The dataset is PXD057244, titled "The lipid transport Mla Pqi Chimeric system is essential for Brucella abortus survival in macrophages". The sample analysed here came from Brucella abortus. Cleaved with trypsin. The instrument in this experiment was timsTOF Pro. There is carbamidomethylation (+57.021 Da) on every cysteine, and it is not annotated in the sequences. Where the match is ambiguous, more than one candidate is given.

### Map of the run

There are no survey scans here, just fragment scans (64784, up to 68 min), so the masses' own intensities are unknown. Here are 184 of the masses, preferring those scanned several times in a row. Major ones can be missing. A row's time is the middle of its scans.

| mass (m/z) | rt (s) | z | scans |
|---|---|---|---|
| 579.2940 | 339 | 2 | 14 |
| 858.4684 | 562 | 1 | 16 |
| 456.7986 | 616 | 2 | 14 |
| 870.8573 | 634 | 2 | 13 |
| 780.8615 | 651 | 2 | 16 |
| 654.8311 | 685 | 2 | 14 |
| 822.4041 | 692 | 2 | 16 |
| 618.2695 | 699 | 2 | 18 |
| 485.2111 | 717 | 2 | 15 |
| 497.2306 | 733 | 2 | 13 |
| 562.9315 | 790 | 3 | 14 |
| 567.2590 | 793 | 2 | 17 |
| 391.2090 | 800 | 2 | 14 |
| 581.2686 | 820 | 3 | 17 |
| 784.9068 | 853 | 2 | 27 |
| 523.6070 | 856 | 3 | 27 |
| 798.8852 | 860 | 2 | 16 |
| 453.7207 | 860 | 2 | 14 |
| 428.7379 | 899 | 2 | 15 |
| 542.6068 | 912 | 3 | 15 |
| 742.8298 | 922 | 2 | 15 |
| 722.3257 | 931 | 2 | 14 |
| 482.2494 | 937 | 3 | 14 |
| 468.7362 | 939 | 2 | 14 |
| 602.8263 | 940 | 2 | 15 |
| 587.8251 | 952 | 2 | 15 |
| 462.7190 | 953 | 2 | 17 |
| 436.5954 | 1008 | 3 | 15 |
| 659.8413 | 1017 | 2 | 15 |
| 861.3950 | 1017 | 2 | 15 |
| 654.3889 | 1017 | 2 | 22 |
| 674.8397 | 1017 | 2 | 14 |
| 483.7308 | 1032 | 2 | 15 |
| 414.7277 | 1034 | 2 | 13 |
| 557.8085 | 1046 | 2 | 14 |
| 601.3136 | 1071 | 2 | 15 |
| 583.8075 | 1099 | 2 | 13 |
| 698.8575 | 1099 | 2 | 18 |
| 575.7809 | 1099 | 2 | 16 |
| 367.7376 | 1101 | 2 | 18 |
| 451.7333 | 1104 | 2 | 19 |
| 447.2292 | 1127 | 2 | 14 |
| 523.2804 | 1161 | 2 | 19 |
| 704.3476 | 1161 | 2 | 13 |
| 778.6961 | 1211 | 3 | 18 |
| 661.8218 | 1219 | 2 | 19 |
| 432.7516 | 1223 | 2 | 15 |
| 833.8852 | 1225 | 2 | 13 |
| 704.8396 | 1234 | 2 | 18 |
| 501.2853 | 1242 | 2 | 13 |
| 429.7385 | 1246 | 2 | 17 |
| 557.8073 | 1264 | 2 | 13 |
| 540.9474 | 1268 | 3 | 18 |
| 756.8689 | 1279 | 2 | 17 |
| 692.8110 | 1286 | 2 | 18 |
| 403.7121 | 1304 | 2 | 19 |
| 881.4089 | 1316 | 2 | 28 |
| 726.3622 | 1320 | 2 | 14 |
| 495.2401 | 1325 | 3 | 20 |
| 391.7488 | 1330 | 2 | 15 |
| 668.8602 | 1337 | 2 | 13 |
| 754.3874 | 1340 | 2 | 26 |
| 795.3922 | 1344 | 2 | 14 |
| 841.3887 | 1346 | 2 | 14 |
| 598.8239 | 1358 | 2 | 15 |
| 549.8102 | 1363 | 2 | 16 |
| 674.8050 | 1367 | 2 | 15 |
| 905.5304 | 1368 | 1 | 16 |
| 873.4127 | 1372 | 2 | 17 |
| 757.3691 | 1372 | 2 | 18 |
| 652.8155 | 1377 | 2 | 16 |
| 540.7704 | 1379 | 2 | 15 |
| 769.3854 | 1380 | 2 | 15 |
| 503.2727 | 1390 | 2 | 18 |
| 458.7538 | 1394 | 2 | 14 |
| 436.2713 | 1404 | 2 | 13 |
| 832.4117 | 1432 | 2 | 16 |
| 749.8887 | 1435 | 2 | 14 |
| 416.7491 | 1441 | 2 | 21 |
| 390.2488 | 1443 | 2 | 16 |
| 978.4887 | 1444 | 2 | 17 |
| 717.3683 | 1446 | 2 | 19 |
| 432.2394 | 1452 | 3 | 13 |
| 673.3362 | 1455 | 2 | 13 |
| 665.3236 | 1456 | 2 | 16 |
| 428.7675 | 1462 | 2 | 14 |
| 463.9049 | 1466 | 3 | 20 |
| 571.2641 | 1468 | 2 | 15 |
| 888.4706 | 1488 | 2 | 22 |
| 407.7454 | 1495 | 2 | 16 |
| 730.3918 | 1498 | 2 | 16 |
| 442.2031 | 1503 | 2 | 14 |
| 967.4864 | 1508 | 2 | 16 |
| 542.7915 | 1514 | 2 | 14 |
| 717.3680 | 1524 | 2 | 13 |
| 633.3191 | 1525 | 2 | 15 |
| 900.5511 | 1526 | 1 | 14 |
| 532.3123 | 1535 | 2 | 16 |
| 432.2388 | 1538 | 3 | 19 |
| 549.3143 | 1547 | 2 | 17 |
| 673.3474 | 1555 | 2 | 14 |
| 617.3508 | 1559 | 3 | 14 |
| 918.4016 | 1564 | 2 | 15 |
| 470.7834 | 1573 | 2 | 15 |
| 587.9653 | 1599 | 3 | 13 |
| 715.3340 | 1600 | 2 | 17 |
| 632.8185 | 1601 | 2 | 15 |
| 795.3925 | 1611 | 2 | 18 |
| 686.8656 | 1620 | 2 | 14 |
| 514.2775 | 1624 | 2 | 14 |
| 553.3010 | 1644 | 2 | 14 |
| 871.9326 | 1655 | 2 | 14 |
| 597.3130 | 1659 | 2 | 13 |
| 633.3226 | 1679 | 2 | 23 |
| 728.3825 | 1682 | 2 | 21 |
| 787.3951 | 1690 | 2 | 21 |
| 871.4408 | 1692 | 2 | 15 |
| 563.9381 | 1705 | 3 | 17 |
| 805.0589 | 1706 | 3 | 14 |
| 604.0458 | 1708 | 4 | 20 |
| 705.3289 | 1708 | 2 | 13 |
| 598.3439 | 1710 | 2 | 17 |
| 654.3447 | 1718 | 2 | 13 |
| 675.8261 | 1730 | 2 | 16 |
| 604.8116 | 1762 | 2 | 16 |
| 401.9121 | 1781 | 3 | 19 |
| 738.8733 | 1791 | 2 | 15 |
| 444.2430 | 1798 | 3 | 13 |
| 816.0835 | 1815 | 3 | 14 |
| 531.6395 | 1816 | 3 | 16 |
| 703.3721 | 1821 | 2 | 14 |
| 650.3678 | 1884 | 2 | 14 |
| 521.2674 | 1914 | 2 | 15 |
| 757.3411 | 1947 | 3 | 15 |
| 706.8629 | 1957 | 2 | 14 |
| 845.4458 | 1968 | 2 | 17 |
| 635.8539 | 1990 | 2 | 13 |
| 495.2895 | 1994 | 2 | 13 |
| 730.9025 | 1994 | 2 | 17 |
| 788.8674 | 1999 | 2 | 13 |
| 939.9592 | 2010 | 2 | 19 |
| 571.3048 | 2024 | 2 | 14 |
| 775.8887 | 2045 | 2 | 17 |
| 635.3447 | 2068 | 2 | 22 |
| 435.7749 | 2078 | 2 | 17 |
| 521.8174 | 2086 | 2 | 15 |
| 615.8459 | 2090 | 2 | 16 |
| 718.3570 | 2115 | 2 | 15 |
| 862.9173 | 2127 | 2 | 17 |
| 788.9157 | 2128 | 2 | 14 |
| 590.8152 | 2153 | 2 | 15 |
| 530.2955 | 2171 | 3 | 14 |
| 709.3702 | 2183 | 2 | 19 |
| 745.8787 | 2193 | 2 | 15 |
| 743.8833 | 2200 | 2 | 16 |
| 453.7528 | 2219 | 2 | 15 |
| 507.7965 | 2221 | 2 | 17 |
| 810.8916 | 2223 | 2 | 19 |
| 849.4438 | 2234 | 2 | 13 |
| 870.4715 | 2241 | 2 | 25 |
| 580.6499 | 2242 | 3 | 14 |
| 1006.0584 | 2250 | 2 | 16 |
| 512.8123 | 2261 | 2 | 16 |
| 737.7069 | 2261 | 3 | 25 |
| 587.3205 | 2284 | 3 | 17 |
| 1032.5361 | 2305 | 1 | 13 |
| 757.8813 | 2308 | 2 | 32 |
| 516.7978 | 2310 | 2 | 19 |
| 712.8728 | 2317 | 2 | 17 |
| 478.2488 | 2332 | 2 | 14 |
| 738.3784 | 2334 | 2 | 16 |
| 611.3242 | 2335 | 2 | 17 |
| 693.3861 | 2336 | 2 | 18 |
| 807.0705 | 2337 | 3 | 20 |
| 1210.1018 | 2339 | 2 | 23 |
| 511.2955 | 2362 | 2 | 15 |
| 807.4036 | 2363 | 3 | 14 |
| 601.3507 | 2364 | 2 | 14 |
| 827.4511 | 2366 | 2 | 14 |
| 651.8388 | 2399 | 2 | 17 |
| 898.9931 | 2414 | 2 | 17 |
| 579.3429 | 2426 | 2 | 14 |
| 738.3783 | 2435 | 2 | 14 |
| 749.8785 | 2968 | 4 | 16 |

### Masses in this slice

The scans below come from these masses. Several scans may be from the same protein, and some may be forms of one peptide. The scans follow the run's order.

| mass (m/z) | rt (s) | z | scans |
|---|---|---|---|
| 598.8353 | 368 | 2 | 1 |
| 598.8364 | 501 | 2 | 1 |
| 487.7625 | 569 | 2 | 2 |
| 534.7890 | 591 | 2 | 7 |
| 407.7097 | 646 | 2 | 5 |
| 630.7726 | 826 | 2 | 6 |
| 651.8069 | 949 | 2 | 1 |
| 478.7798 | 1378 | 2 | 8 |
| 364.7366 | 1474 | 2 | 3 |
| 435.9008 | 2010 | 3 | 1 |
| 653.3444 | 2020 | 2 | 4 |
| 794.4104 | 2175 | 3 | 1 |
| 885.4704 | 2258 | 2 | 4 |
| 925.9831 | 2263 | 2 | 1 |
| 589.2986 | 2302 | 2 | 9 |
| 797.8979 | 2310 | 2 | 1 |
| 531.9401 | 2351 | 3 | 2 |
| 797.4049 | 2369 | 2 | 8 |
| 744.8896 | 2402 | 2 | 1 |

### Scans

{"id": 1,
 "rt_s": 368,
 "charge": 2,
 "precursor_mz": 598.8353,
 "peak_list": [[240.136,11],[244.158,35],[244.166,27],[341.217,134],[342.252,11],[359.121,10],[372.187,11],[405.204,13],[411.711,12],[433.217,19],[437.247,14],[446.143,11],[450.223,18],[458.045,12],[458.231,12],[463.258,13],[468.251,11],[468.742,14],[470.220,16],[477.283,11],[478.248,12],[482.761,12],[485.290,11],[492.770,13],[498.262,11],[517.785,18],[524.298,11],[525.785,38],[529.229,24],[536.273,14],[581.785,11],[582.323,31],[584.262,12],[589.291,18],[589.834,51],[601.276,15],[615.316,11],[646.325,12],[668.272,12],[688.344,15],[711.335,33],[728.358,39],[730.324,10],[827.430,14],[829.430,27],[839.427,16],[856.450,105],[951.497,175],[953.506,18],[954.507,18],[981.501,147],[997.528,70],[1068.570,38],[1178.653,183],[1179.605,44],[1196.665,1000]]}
Peak identities:
  244.166 y2
  341.217 y3
  827.430 y7
  997.528 y9
  1068.570 y10
  728.358 b7
  856.450 b8
  953.506 b9
  525.785 b10++
  405.204 y7-H2O++
  240.136 b3-NH3
  468.251 b5-NH3
  711.335 b7-NH3
  839.427 b8-NH3
  468.742 b9-NH3++
  589.834 precursor-H2O++
  1196.665 precursor
  359.121 internal-DEN
  372.187 internal-ENK
  954.507 b9 isotope
ID: KAGLDENKPPK
Match confidence: 99%
Alternative assignments: none in contention

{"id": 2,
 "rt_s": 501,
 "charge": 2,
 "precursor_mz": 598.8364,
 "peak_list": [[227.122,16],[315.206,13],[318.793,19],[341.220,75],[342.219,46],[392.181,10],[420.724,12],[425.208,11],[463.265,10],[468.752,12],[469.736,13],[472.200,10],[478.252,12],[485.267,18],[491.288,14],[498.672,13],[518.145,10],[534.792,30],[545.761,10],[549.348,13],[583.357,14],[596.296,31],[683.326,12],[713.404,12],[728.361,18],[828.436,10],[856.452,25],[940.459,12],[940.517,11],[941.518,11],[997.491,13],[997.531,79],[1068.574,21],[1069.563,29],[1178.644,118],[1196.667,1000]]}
Same precursor as scan 1, but 2 min later. The peaks in common include scan 1's b7, b8, y3, y9 and y10.
Peak identities:
  341.220 y3
  583.357 y5
  940.517 y8
  997.531 y9
  1068.574 y10
  534.792 y10++
  485.267 b5
  728.361 b7
  856.452 b8
  596.296 b6-H2O
  468.752 b9-NH3++
  1196.667 precursor
  941.518 y8 isotope
ID: KAGLDENKPPK
Match confidence: 99%
Alternative assignments: none in contention

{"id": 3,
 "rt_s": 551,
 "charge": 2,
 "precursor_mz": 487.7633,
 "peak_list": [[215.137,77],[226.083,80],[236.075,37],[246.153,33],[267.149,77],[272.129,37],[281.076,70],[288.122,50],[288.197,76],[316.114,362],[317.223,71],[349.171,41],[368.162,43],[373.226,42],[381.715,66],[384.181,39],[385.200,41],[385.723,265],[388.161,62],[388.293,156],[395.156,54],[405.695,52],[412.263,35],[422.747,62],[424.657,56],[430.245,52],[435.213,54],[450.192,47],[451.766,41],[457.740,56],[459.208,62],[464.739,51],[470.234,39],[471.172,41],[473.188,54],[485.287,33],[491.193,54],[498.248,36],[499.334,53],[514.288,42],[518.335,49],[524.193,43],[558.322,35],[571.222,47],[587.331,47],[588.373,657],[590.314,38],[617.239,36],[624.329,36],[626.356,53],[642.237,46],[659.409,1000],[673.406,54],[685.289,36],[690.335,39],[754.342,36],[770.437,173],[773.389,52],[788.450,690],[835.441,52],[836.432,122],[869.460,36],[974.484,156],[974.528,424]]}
Peak identities:
  388.293 y3
  588.373 y5
  659.409 y6
  788.450 y7
  430.245 y8++
  316.114 b3
  770.437 y7-H2O
  385.723 y7-H2O++
  288.122 a3
ID: DAEAAELKK
Match confidence: 99%
Alternative assignments: none in contention

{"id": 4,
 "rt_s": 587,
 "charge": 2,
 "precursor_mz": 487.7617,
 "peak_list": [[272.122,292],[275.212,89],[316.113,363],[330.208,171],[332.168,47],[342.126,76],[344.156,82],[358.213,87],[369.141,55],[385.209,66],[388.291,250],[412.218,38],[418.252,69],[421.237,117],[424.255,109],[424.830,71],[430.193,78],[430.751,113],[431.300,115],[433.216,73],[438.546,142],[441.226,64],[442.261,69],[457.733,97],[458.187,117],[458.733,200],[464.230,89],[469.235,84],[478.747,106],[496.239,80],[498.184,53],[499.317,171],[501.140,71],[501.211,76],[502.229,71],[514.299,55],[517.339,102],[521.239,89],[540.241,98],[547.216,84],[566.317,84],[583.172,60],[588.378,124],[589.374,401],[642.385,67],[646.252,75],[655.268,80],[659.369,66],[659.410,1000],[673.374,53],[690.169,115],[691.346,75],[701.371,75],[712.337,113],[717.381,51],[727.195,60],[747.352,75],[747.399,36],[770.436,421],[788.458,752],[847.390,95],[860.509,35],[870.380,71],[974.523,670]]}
Same precursor as scan 3. Recurring here: that scan's b3, y3, y5, y6 and y7.
Peak identities:
  275.212 y2
  388.291 y3
  517.339 y4
  588.378 y5
  659.410 y6
  330.208 y6++
  788.458 y7
  316.113 b3
  458.187 b5
  499.317 y4-H2O
  642.385 y6-NH3
  770.436 y7-H2O
  421.237 y8-H2O++
  369.141 b4-H2O
  430.193 a5
  478.747 precursor-H2O++
  974.523 precursor
  272.122 internal-AEA
  385.209 internal-AAEL
ID: DAEAAELKK
Match confidence: 99%
Alternative assignments: none in contention

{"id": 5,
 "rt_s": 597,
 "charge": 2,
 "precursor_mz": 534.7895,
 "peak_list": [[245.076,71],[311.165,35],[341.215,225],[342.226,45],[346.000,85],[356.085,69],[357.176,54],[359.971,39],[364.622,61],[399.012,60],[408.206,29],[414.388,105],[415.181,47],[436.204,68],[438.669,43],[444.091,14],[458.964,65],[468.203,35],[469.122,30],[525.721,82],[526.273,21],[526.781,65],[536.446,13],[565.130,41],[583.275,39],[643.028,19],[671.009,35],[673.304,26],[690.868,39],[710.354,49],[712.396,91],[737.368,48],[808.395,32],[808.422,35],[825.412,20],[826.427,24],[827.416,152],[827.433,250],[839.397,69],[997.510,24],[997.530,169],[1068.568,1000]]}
Against scan 1, the neutral mass is about 128.09 Da lighter. The peaks in common include that scan's y3, y7 and y9. Shifted by that mass: scan 1's b9 to 825.412 (b8 here).
Peak identities:
  341.215 y3
  712.396 y6
  827.433 y7
  997.530 y9
  357.176 b4
  825.412 b8
  468.203 b5-H2O
  710.354 b7-H2O
  808.395 b8-NH3
  526.273 precursor-NH3++
  1068.568 precursor
  415.181 internal-GLDE
ID: AGLDENKPPK
Match confidence: 99%
Alternative assignments: none in contention

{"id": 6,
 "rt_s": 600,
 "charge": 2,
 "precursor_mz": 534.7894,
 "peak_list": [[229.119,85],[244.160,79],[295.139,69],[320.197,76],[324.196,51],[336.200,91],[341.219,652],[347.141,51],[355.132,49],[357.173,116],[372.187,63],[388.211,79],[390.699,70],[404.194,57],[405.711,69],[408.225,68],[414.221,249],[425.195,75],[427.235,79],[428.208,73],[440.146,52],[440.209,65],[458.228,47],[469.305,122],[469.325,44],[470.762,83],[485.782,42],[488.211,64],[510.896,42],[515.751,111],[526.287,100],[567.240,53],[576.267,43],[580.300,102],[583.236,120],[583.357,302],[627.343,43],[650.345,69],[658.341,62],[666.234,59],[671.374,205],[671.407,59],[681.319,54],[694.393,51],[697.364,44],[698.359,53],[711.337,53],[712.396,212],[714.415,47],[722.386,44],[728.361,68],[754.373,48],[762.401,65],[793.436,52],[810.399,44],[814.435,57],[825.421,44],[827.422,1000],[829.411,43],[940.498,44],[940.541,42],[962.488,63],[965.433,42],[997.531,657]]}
Same precursor as scan 5 and at about the same time. Recurring here: scan 5's b4, b8, y3, y6, y7 and y9.
Peak identities:
  341.219 y3
  469.305 y4
  583.357 y5
  712.396 y6
  827.422 y7
  414.221 y7++
  940.498 y8
  470.762 y8++
  997.531 y9
  357.173 b4
  728.361 b7
  825.421 b8
  324.196 y3-NH3
  694.393 y6-H2O
  810.399 y7-NH3
  405.711 y7-NH3++
  583.236 b6-NH3
  711.337 b7-NH3
  229.119 internal-LD
  372.187 internal-ENK
ID: AGLDENKPPK
Match confidence: 99%
Alternative assignments: none in contention

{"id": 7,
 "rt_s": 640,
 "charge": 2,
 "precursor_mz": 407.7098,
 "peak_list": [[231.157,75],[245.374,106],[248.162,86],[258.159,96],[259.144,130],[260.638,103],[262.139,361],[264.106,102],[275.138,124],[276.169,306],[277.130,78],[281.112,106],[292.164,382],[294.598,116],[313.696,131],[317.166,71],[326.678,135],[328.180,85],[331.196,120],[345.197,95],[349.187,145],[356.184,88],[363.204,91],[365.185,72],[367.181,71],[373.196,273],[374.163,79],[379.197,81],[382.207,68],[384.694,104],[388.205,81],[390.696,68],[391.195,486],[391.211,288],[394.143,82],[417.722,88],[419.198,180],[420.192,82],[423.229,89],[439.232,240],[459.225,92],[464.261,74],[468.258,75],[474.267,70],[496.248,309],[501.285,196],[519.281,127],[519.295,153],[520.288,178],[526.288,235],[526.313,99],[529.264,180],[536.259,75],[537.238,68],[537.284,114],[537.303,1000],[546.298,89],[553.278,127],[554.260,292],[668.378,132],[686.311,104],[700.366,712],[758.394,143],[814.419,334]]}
Peak identities:
  262.139 y2
  537.303 y4
  700.366 y5
  379.197 y6++
  553.278 b5
  391.195 y3-H2O
  519.295 y4-H2O
  260.638 y4-NH3++
  349.187 internal-GYK
  439.232 internal-YKF
  554.260 internal-YKFD
ID: GGYKFDK
Match confidence: 95%
Alternative assignments: none in contention

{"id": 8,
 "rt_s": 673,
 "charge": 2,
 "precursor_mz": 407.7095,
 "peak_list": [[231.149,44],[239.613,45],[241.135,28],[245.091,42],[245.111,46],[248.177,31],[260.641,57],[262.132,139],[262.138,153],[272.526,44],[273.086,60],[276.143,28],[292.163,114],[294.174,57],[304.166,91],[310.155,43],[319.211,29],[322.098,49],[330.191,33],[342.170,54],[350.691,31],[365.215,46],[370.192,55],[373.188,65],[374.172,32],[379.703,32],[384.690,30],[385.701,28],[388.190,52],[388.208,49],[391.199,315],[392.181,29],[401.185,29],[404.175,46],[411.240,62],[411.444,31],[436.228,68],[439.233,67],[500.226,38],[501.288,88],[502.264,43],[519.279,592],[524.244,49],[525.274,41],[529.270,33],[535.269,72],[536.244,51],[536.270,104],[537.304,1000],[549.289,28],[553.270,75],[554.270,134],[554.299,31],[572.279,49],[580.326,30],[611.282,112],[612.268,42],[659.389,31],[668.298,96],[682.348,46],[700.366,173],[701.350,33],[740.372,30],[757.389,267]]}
The same precursor as scan 7. The peaks in common include that scan's b5, y2, y4 and y5.
Peak identities:
  262.138 y2
  537.304 y4
  700.366 y5
  350.691 y5++
  757.389 y6
  553.270 b5
  668.298 b6
  245.111 y2-NH3
  391.199 y3-H2O
  392.181 y3-NH3
  260.641 y4-NH3++
  682.348 y5-H2O
  342.170 y5-NH3++
  740.372 y6-NH3
  370.192 y6-H2O++
  535.269 b5-H2O
  536.244 b5-NH3
  292.163 internal-YK
  439.233 internal-YKF
ID: GGYKFDK
Match confidence: 95%
Alternative assignments: none in contention

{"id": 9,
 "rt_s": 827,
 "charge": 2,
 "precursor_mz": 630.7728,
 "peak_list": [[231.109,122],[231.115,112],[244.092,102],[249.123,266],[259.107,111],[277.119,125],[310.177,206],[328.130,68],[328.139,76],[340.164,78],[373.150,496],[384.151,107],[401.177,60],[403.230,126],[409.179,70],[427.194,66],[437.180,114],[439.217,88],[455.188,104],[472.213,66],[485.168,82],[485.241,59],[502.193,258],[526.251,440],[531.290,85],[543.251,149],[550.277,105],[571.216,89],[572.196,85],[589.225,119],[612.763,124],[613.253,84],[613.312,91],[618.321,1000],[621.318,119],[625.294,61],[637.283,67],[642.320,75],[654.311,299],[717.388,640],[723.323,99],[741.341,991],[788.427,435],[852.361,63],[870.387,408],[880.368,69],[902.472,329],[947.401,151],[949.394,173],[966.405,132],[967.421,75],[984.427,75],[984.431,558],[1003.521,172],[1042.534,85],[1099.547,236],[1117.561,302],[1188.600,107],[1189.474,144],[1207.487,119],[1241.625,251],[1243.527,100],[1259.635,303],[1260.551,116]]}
Peak identities:
  310.177 y2
  439.217 y3
  526.251 y4
  654.311 y5
  741.341 y6
  870.387 y7
  984.427 y8
  277.119 b2
  637.283 y5-NH3
  259.107 b2-H2O
  373.150 b3-H2O
  502.193 b4-H2O
  589.225 b5-H2O
  249.123 a2
ID: EFNESQSEYK
Match confidence: 99%
Alternative assignments: none in contention
Likely also present: AAGGTNAVSQEVR [z=2] - y3 403.230, b6 472.213, y4 531.290, b7 543.251, y5 618.321, b8 642.320, y6 717.388, y7 788.427, y8 902.472, y9 1003.521, y11 1117.561, y12 1188.600

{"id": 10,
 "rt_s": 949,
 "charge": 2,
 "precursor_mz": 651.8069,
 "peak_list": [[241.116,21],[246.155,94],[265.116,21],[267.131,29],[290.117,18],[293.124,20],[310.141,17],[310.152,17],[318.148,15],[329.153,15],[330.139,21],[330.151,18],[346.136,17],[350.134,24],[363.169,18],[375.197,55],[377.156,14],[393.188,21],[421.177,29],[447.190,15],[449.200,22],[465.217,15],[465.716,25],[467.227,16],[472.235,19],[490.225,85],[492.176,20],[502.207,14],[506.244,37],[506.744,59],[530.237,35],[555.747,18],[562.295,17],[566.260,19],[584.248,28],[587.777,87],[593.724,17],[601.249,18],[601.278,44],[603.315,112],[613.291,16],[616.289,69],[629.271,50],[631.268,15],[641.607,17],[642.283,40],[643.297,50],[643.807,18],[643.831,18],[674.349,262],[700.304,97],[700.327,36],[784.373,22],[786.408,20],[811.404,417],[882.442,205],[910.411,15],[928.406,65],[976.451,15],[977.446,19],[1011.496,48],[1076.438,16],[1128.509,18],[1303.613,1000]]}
Peak identities:
  246.155 y2
  375.197 y3
  490.225 y4
  603.315 y5
  674.349 y6
  811.404 y7
  882.442 y8
  1011.496 y9
  506.244 y9++
  587.777 y10++
  616.289 y11++
  421.177 b4
  629.271 b6
  700.304 b7
  928.406 b9
  1128.509 b11
  910.411 b9-H2O
  555.747 b11-H2O++
  643.297 precursor-NH3++
  350.134 internal-GYE
ID: AGYEAHALDEAR
Match confidence: 99%
Alternative assignments: none in contention

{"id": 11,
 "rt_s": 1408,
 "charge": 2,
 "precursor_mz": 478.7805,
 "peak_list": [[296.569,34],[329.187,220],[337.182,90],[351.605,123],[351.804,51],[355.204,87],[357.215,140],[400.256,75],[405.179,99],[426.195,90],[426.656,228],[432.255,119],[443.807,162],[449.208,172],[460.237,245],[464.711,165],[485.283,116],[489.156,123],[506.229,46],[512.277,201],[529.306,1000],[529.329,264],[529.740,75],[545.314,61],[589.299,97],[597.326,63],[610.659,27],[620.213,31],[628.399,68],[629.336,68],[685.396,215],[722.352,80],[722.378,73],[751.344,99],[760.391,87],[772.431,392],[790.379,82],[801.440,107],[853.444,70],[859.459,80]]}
Peak identities:
  432.255 y4
  529.306 y5
  685.396 y7
  772.431 y8
  512.277 y5-NH3
ID: ALSGVPGVTR
Match confidence: 99%
Alternative assignments: none in contention

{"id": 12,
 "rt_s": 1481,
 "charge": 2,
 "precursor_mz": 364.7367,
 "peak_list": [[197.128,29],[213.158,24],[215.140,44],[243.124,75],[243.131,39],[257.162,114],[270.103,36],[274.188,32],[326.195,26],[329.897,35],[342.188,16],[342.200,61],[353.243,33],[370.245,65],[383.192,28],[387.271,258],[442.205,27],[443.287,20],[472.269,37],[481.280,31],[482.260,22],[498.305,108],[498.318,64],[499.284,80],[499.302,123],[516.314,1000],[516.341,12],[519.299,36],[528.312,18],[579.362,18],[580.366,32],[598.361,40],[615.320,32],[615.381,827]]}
Peak identities:
  516.314 y5
  615.381 y6
  213.158 b2
  499.284 y5-NH3
  598.361 y6-NH3
ID: LVGLQAK
Match confidence: 65%
Alternative assignments: none in contention

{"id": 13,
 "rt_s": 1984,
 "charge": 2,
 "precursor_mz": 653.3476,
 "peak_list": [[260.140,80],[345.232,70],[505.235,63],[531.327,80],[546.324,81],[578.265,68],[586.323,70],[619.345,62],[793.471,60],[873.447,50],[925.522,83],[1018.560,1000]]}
Peak identities:
  546.324 y5
  1018.560 y9
  260.140 a2
ID: TWPEVFEAAKK
Match confidence: 60%
Alternative assignments: none in contention

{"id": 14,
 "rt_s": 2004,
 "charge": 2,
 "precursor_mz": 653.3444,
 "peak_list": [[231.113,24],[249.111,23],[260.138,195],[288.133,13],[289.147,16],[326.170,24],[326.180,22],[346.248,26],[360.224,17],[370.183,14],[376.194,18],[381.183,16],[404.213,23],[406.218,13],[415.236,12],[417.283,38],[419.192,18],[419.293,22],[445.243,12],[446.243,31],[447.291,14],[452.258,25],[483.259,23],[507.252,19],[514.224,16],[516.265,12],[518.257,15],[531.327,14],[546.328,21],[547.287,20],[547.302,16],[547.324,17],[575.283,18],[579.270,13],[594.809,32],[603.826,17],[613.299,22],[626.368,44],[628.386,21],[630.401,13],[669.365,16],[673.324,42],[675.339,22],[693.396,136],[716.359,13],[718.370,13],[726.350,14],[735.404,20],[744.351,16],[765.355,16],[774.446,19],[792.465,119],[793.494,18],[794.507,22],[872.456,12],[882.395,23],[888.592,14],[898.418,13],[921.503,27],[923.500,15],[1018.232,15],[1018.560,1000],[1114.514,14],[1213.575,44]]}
Peak identities:
  346.248 y3
  417.283 y4
  546.328 y5
  693.396 y6
  792.465 y7
  921.503 y8
  1018.560 y9
  288.133 b2
  514.224 b4
  613.299 b5
  774.446 y7-H2O
  452.258 y8-H2O++
  260.138 a2
  326.170 internal-PEV
  419.192 internal-FEAA
  673.324 internal-PEVFEA
ID: TWPEVFEAAKK
Match confidence: 99%
Alternative assignments: none in contention

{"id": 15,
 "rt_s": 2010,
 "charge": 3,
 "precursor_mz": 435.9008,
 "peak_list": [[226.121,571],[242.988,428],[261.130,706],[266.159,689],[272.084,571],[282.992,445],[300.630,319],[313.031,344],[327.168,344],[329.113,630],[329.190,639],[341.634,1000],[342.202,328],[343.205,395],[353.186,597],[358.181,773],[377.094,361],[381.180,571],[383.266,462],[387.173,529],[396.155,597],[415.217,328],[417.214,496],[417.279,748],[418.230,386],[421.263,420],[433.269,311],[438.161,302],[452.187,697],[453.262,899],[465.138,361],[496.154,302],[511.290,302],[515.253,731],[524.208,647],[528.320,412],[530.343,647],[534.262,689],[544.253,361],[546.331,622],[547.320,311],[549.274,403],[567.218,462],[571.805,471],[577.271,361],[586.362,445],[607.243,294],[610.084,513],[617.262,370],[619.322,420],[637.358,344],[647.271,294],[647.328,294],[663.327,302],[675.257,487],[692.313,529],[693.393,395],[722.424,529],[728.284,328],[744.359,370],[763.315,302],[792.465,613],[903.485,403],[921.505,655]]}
The same neutral mass as scan 14, at another charge and at about the same time. The peaks in common include that scan's y4, y5, y6, y7 and y8.
Peak identities:
  417.279 y4
  546.331 y5
  693.393 y6
  792.465 y7
  921.505 y8
  528.320 y5-H2O
  903.485 y8-H2O
ID: TWPEVFEAAKK
Match confidence: 90%
Alternative assignments: none in contention

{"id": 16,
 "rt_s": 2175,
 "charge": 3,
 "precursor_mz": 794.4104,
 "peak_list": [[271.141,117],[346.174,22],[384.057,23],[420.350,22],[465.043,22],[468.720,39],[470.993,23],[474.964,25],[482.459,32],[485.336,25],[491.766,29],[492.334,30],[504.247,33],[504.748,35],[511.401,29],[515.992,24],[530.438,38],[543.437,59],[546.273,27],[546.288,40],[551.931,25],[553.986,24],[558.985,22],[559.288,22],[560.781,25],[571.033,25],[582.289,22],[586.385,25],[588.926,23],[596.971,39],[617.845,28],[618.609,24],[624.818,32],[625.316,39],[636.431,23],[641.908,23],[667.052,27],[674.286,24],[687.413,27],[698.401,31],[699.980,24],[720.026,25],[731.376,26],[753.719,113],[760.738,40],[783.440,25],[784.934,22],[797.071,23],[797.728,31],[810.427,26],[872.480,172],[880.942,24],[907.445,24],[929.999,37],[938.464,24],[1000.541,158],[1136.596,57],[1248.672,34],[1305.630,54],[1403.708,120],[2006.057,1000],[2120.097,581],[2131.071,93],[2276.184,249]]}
Peak identities: no ion series assigned
ID: no reliable match

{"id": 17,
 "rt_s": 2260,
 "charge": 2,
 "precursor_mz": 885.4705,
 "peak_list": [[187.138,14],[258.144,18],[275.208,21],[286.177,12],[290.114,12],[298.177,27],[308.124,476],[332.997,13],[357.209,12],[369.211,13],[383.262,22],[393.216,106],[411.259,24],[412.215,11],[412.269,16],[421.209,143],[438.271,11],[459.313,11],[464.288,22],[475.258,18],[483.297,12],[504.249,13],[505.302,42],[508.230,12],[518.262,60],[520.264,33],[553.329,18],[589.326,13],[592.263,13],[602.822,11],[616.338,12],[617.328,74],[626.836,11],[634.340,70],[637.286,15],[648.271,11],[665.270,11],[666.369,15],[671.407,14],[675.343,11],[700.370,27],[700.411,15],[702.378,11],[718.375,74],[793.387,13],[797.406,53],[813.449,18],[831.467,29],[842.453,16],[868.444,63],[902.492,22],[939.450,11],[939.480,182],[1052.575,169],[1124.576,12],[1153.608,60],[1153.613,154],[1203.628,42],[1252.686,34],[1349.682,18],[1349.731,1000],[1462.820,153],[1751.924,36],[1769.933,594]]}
Peak identities:
  275.208 y2
  505.302 y4
  634.340 y5
  797.406 y6
  868.444 y7
  939.480 y8
  1052.575 y9
  1153.608 y10
  1252.686 y11
  626.836 y11++
  1349.731 y12
  1462.820 y13
  813.449 y14++
  308.124 b3
  421.209 b4
  518.262 b5
  617.328 b6
  718.375 b7
  831.467 b8
  902.492 b9
  616.338 y5-H2O
  666.369 y12-H2O++
  290.114 b3-H2O
  700.370 b7-H2O
  393.216 a4
  1769.933 precursor
  286.177 internal-TLA
  298.177 internal-PVT
  411.259 internal-LPVT
ID: SGYLPVTLAAYEETKK
Match confidence: 99%
Alternative assignments: none in contention

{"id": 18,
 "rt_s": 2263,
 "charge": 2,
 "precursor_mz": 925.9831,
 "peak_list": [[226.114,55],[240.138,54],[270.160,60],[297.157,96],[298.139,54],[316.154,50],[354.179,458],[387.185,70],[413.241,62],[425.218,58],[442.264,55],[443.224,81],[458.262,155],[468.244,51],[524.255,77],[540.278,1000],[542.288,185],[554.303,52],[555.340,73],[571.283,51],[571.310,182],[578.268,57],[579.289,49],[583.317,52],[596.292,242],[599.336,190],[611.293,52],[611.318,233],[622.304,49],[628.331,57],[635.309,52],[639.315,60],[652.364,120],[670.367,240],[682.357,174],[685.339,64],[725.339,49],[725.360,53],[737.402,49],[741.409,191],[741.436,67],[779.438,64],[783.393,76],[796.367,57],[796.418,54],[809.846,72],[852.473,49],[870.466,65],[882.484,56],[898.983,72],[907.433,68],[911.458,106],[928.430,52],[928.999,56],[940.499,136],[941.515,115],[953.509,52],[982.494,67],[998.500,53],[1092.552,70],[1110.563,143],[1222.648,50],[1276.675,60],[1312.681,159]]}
Peak identities:
  783.393 y6
  911.458 y8
  670.367 b14++
  240.138 b3-H2O
  297.157 b4-H2O
  354.179 b5-H2O
  639.315 b7-H2O
ID: ASVGGREVAIGADRYMAK
Match confidence: 35%
Alternative assignments: none in contention

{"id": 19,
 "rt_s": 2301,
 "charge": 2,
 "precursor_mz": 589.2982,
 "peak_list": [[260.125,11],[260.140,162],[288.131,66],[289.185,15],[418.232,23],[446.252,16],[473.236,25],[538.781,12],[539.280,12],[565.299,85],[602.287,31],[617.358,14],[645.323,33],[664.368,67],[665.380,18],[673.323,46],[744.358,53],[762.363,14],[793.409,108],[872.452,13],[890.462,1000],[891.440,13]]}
Compared with scan 14, this peptide measures about 128.09 Da lighter. The peaks in common include that scan's b2. Shifted by that mass: scan 14's y4 to 289.185 (y3 here), y5 to 418.232 (y4 here), y6 to 565.299 (y5 here), y7 to 664.368 (y6 here), y8 to 793.409 (y7 here).
Peak identities:
  289.185 y3
  418.232 y4
  565.299 y5
  664.368 y6
  793.409 y7
  890.462 y8
  538.781 y9++
  288.131 b2
  872.452 y8-H2O
  260.140 a2
  673.323 internal-PEVFEA
  539.280 y9++ isotope
ID: TWPEVFEAAK
Match confidence: 99%
Alternative assignments: none in contention

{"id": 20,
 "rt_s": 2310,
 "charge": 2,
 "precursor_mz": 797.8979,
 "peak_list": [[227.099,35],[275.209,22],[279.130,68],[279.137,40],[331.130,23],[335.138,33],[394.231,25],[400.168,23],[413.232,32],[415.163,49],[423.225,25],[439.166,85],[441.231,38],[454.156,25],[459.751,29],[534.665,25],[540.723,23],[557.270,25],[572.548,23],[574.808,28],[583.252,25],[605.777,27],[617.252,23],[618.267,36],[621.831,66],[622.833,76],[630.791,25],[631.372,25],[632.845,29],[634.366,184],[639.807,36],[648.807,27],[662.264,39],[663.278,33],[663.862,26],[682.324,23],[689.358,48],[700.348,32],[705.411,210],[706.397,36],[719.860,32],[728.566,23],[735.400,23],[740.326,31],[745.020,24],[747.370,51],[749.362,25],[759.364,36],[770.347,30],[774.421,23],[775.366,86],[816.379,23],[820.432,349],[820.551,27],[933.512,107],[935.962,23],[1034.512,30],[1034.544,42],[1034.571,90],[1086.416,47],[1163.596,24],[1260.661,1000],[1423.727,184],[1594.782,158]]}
Peak identities:
  634.366 y6
  705.411 y7
  820.432 y8
  933.512 y9
  1034.571 y10
  1163.596 y11
  1260.661 y12
  1423.727 y13
  335.138 b3
  775.366 b7
  621.831 y12-H2O++
  415.163 b4-NH3
  747.370 a7
  1594.782 precursor
ID: GNYPETLN[Deamidated]AGIAAFR
Match confidence: 98%
Alternative assignments: none in contention

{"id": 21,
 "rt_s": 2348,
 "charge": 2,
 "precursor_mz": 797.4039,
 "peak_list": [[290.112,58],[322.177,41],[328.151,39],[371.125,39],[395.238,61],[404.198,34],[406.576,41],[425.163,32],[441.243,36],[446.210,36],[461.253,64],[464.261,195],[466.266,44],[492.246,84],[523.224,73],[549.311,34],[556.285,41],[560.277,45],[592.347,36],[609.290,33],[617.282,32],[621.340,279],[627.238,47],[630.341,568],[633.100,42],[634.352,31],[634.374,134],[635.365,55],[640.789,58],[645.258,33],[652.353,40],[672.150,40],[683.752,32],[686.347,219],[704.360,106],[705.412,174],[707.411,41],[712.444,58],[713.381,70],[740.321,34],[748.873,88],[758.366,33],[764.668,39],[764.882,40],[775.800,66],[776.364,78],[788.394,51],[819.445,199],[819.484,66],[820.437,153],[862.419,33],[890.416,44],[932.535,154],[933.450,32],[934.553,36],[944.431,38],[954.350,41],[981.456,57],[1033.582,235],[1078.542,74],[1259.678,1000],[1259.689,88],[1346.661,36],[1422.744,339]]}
Compared with scan 20, the neutral mass is about 0.99 Da lighter. The peaks in common include that scan's y6 and y7. Moved by the same mass: scan 20's y8 to 819.445, y9 to 932.535, y10 to 1033.582, y12 to 1259.678, y13 to 1422.744.
Peak identities:
  464.261 y4
  634.374 y6
  705.412 y7
  819.445 y8
  932.535 y9
  1033.582 y10
  1259.678 y12
  630.341 y12++
  1422.744 y13
  621.340 y12-H2O++
  645.258 b6-NH3
  788.394 precursor-H2O++
  328.151 internal-PET
ID: GNYPETLNAGIAAFR
Match confidence: 99%
Alternative assignments: none in contention

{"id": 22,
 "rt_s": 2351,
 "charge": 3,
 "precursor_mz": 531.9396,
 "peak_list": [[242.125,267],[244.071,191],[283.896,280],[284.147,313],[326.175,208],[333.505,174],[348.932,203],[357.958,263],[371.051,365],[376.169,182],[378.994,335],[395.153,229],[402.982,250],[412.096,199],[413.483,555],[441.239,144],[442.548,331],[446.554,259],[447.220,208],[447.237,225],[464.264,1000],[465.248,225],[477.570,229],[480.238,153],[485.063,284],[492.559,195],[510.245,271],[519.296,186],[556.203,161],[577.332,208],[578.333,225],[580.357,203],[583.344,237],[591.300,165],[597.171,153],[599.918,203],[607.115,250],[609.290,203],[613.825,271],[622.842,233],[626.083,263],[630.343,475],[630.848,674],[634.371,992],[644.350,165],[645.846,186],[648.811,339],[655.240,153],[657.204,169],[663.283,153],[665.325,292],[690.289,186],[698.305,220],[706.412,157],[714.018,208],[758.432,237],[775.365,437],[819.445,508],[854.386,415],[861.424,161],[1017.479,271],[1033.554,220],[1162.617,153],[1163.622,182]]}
Same neutral mass as scan 21, at another charge and at about the same time. Shared peaks include that scan's y4, y6, y8 and y12++.
Peak identities:
  464.264 y4
  634.371 y6
  819.445 y8
  1162.617 y11
  630.343 y12++
  775.365 b7
  1017.479 b10
  447.237 y4-NH3
  441.239 internal-PETL
  630.848 y12++ isotope
  1163.622 y11 isotope
ID: GNYPETLNAGIAAFR
Match confidence: 90%
Alternative assignments: none in contention

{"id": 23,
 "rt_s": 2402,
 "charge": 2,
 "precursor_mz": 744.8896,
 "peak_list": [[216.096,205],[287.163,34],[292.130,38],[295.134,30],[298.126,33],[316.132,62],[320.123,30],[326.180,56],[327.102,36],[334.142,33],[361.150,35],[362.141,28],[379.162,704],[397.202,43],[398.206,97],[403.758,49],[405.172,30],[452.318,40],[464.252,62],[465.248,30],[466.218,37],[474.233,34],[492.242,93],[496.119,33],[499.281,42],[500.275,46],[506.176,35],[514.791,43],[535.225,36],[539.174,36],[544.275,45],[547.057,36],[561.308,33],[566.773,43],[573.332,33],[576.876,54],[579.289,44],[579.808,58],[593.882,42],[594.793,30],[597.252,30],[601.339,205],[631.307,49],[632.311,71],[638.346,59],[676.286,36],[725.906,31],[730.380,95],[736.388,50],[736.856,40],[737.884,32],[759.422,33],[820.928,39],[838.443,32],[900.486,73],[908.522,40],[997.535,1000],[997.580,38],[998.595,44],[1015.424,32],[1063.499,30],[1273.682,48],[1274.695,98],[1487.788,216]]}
Peak identities:
  397.202 y3
  631.307 y5
  730.380 y6
  900.486 y8
  997.535 y9
  499.281 y9++
  1273.682 y11
  216.096 b2
  379.162 b3
  492.242 b4
  361.150 b3-H2O
  362.141 b3-NH3
  474.233 b4-H2O
  464.252 a4
  736.388 precursor-NH3++
  292.130 internal-QY
ID: SQYLPGIVAYYSK
Match confidence: 99%
Alternative assignments: none in contention

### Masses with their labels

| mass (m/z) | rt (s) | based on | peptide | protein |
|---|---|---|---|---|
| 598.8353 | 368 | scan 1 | KAGLDENKPPK | ugpB |
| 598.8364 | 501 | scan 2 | KAGLDENKPPK | ugpB |
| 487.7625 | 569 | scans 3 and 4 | DAEAAELKK | P-type Cu(+) transporter (Q57FG0) |
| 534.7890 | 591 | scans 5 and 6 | AGLDENKPPK | ugpB |
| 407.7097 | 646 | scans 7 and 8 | GGYKFDK | ugpB |
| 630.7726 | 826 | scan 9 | EFNESQSEYK | ugpB |
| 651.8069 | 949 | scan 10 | AGYEAHALDEAR | P-type Cu(+) transporter (Q57FG0) |
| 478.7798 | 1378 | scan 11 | ALSGVPGVTR | P-type Cu(+) transporter (Q57FG0) |
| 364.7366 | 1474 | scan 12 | LVGLQAK (uncertain) | P-type Cu(+) transporter (Q57FG0), if the peptide is right |
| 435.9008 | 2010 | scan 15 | TWPEVFEAAKK | ugpB |
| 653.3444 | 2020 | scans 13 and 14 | TWPEVFEAAKK | ugpB |
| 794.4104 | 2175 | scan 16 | no label | - |
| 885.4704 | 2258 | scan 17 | SGYLPVTLAAYEETKK | ugpB |
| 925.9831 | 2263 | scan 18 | ASVGGREVAIGADRYMAK (only a guess) | P-type Cu(+) transporter (Q57FG0), if the peptide is right |
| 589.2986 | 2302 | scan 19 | TWPEVFEAAK | ugpB |
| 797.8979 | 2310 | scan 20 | GNYPETLN[Deamidated]AGIAAFR | ugpB |
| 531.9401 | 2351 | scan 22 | GNYPETLNAGIAAFR | ugpB |
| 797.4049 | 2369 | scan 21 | GNYPETLNAGIAAFR | ugpB |
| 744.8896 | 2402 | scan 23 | SQYLPGIVAYYSK | ugpB |

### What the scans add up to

- Scans 1, 2, 5, 6, 7, 8, 9, 14, 15, 17, 19, 20, 21, 22 and 23: 9 peptides of sn-glycerol-3-phosphate-binding periplasmic protein UgpB (ugpB, Q578E6). These scans cover residues 49-58, 65-79, 114-133, 159-180 and 344-359 of its 433 residues. Scan 13 may belong here too.
- Scans 3, 4, 10 and 11: 3 peptides of P-type Cu(+) transporter (BruAb1_0215, Q57FG0). These scans cover residues 31-40, 70-81 and 94-102 of its 759 residues. Scans 12 and 18 may belong here too.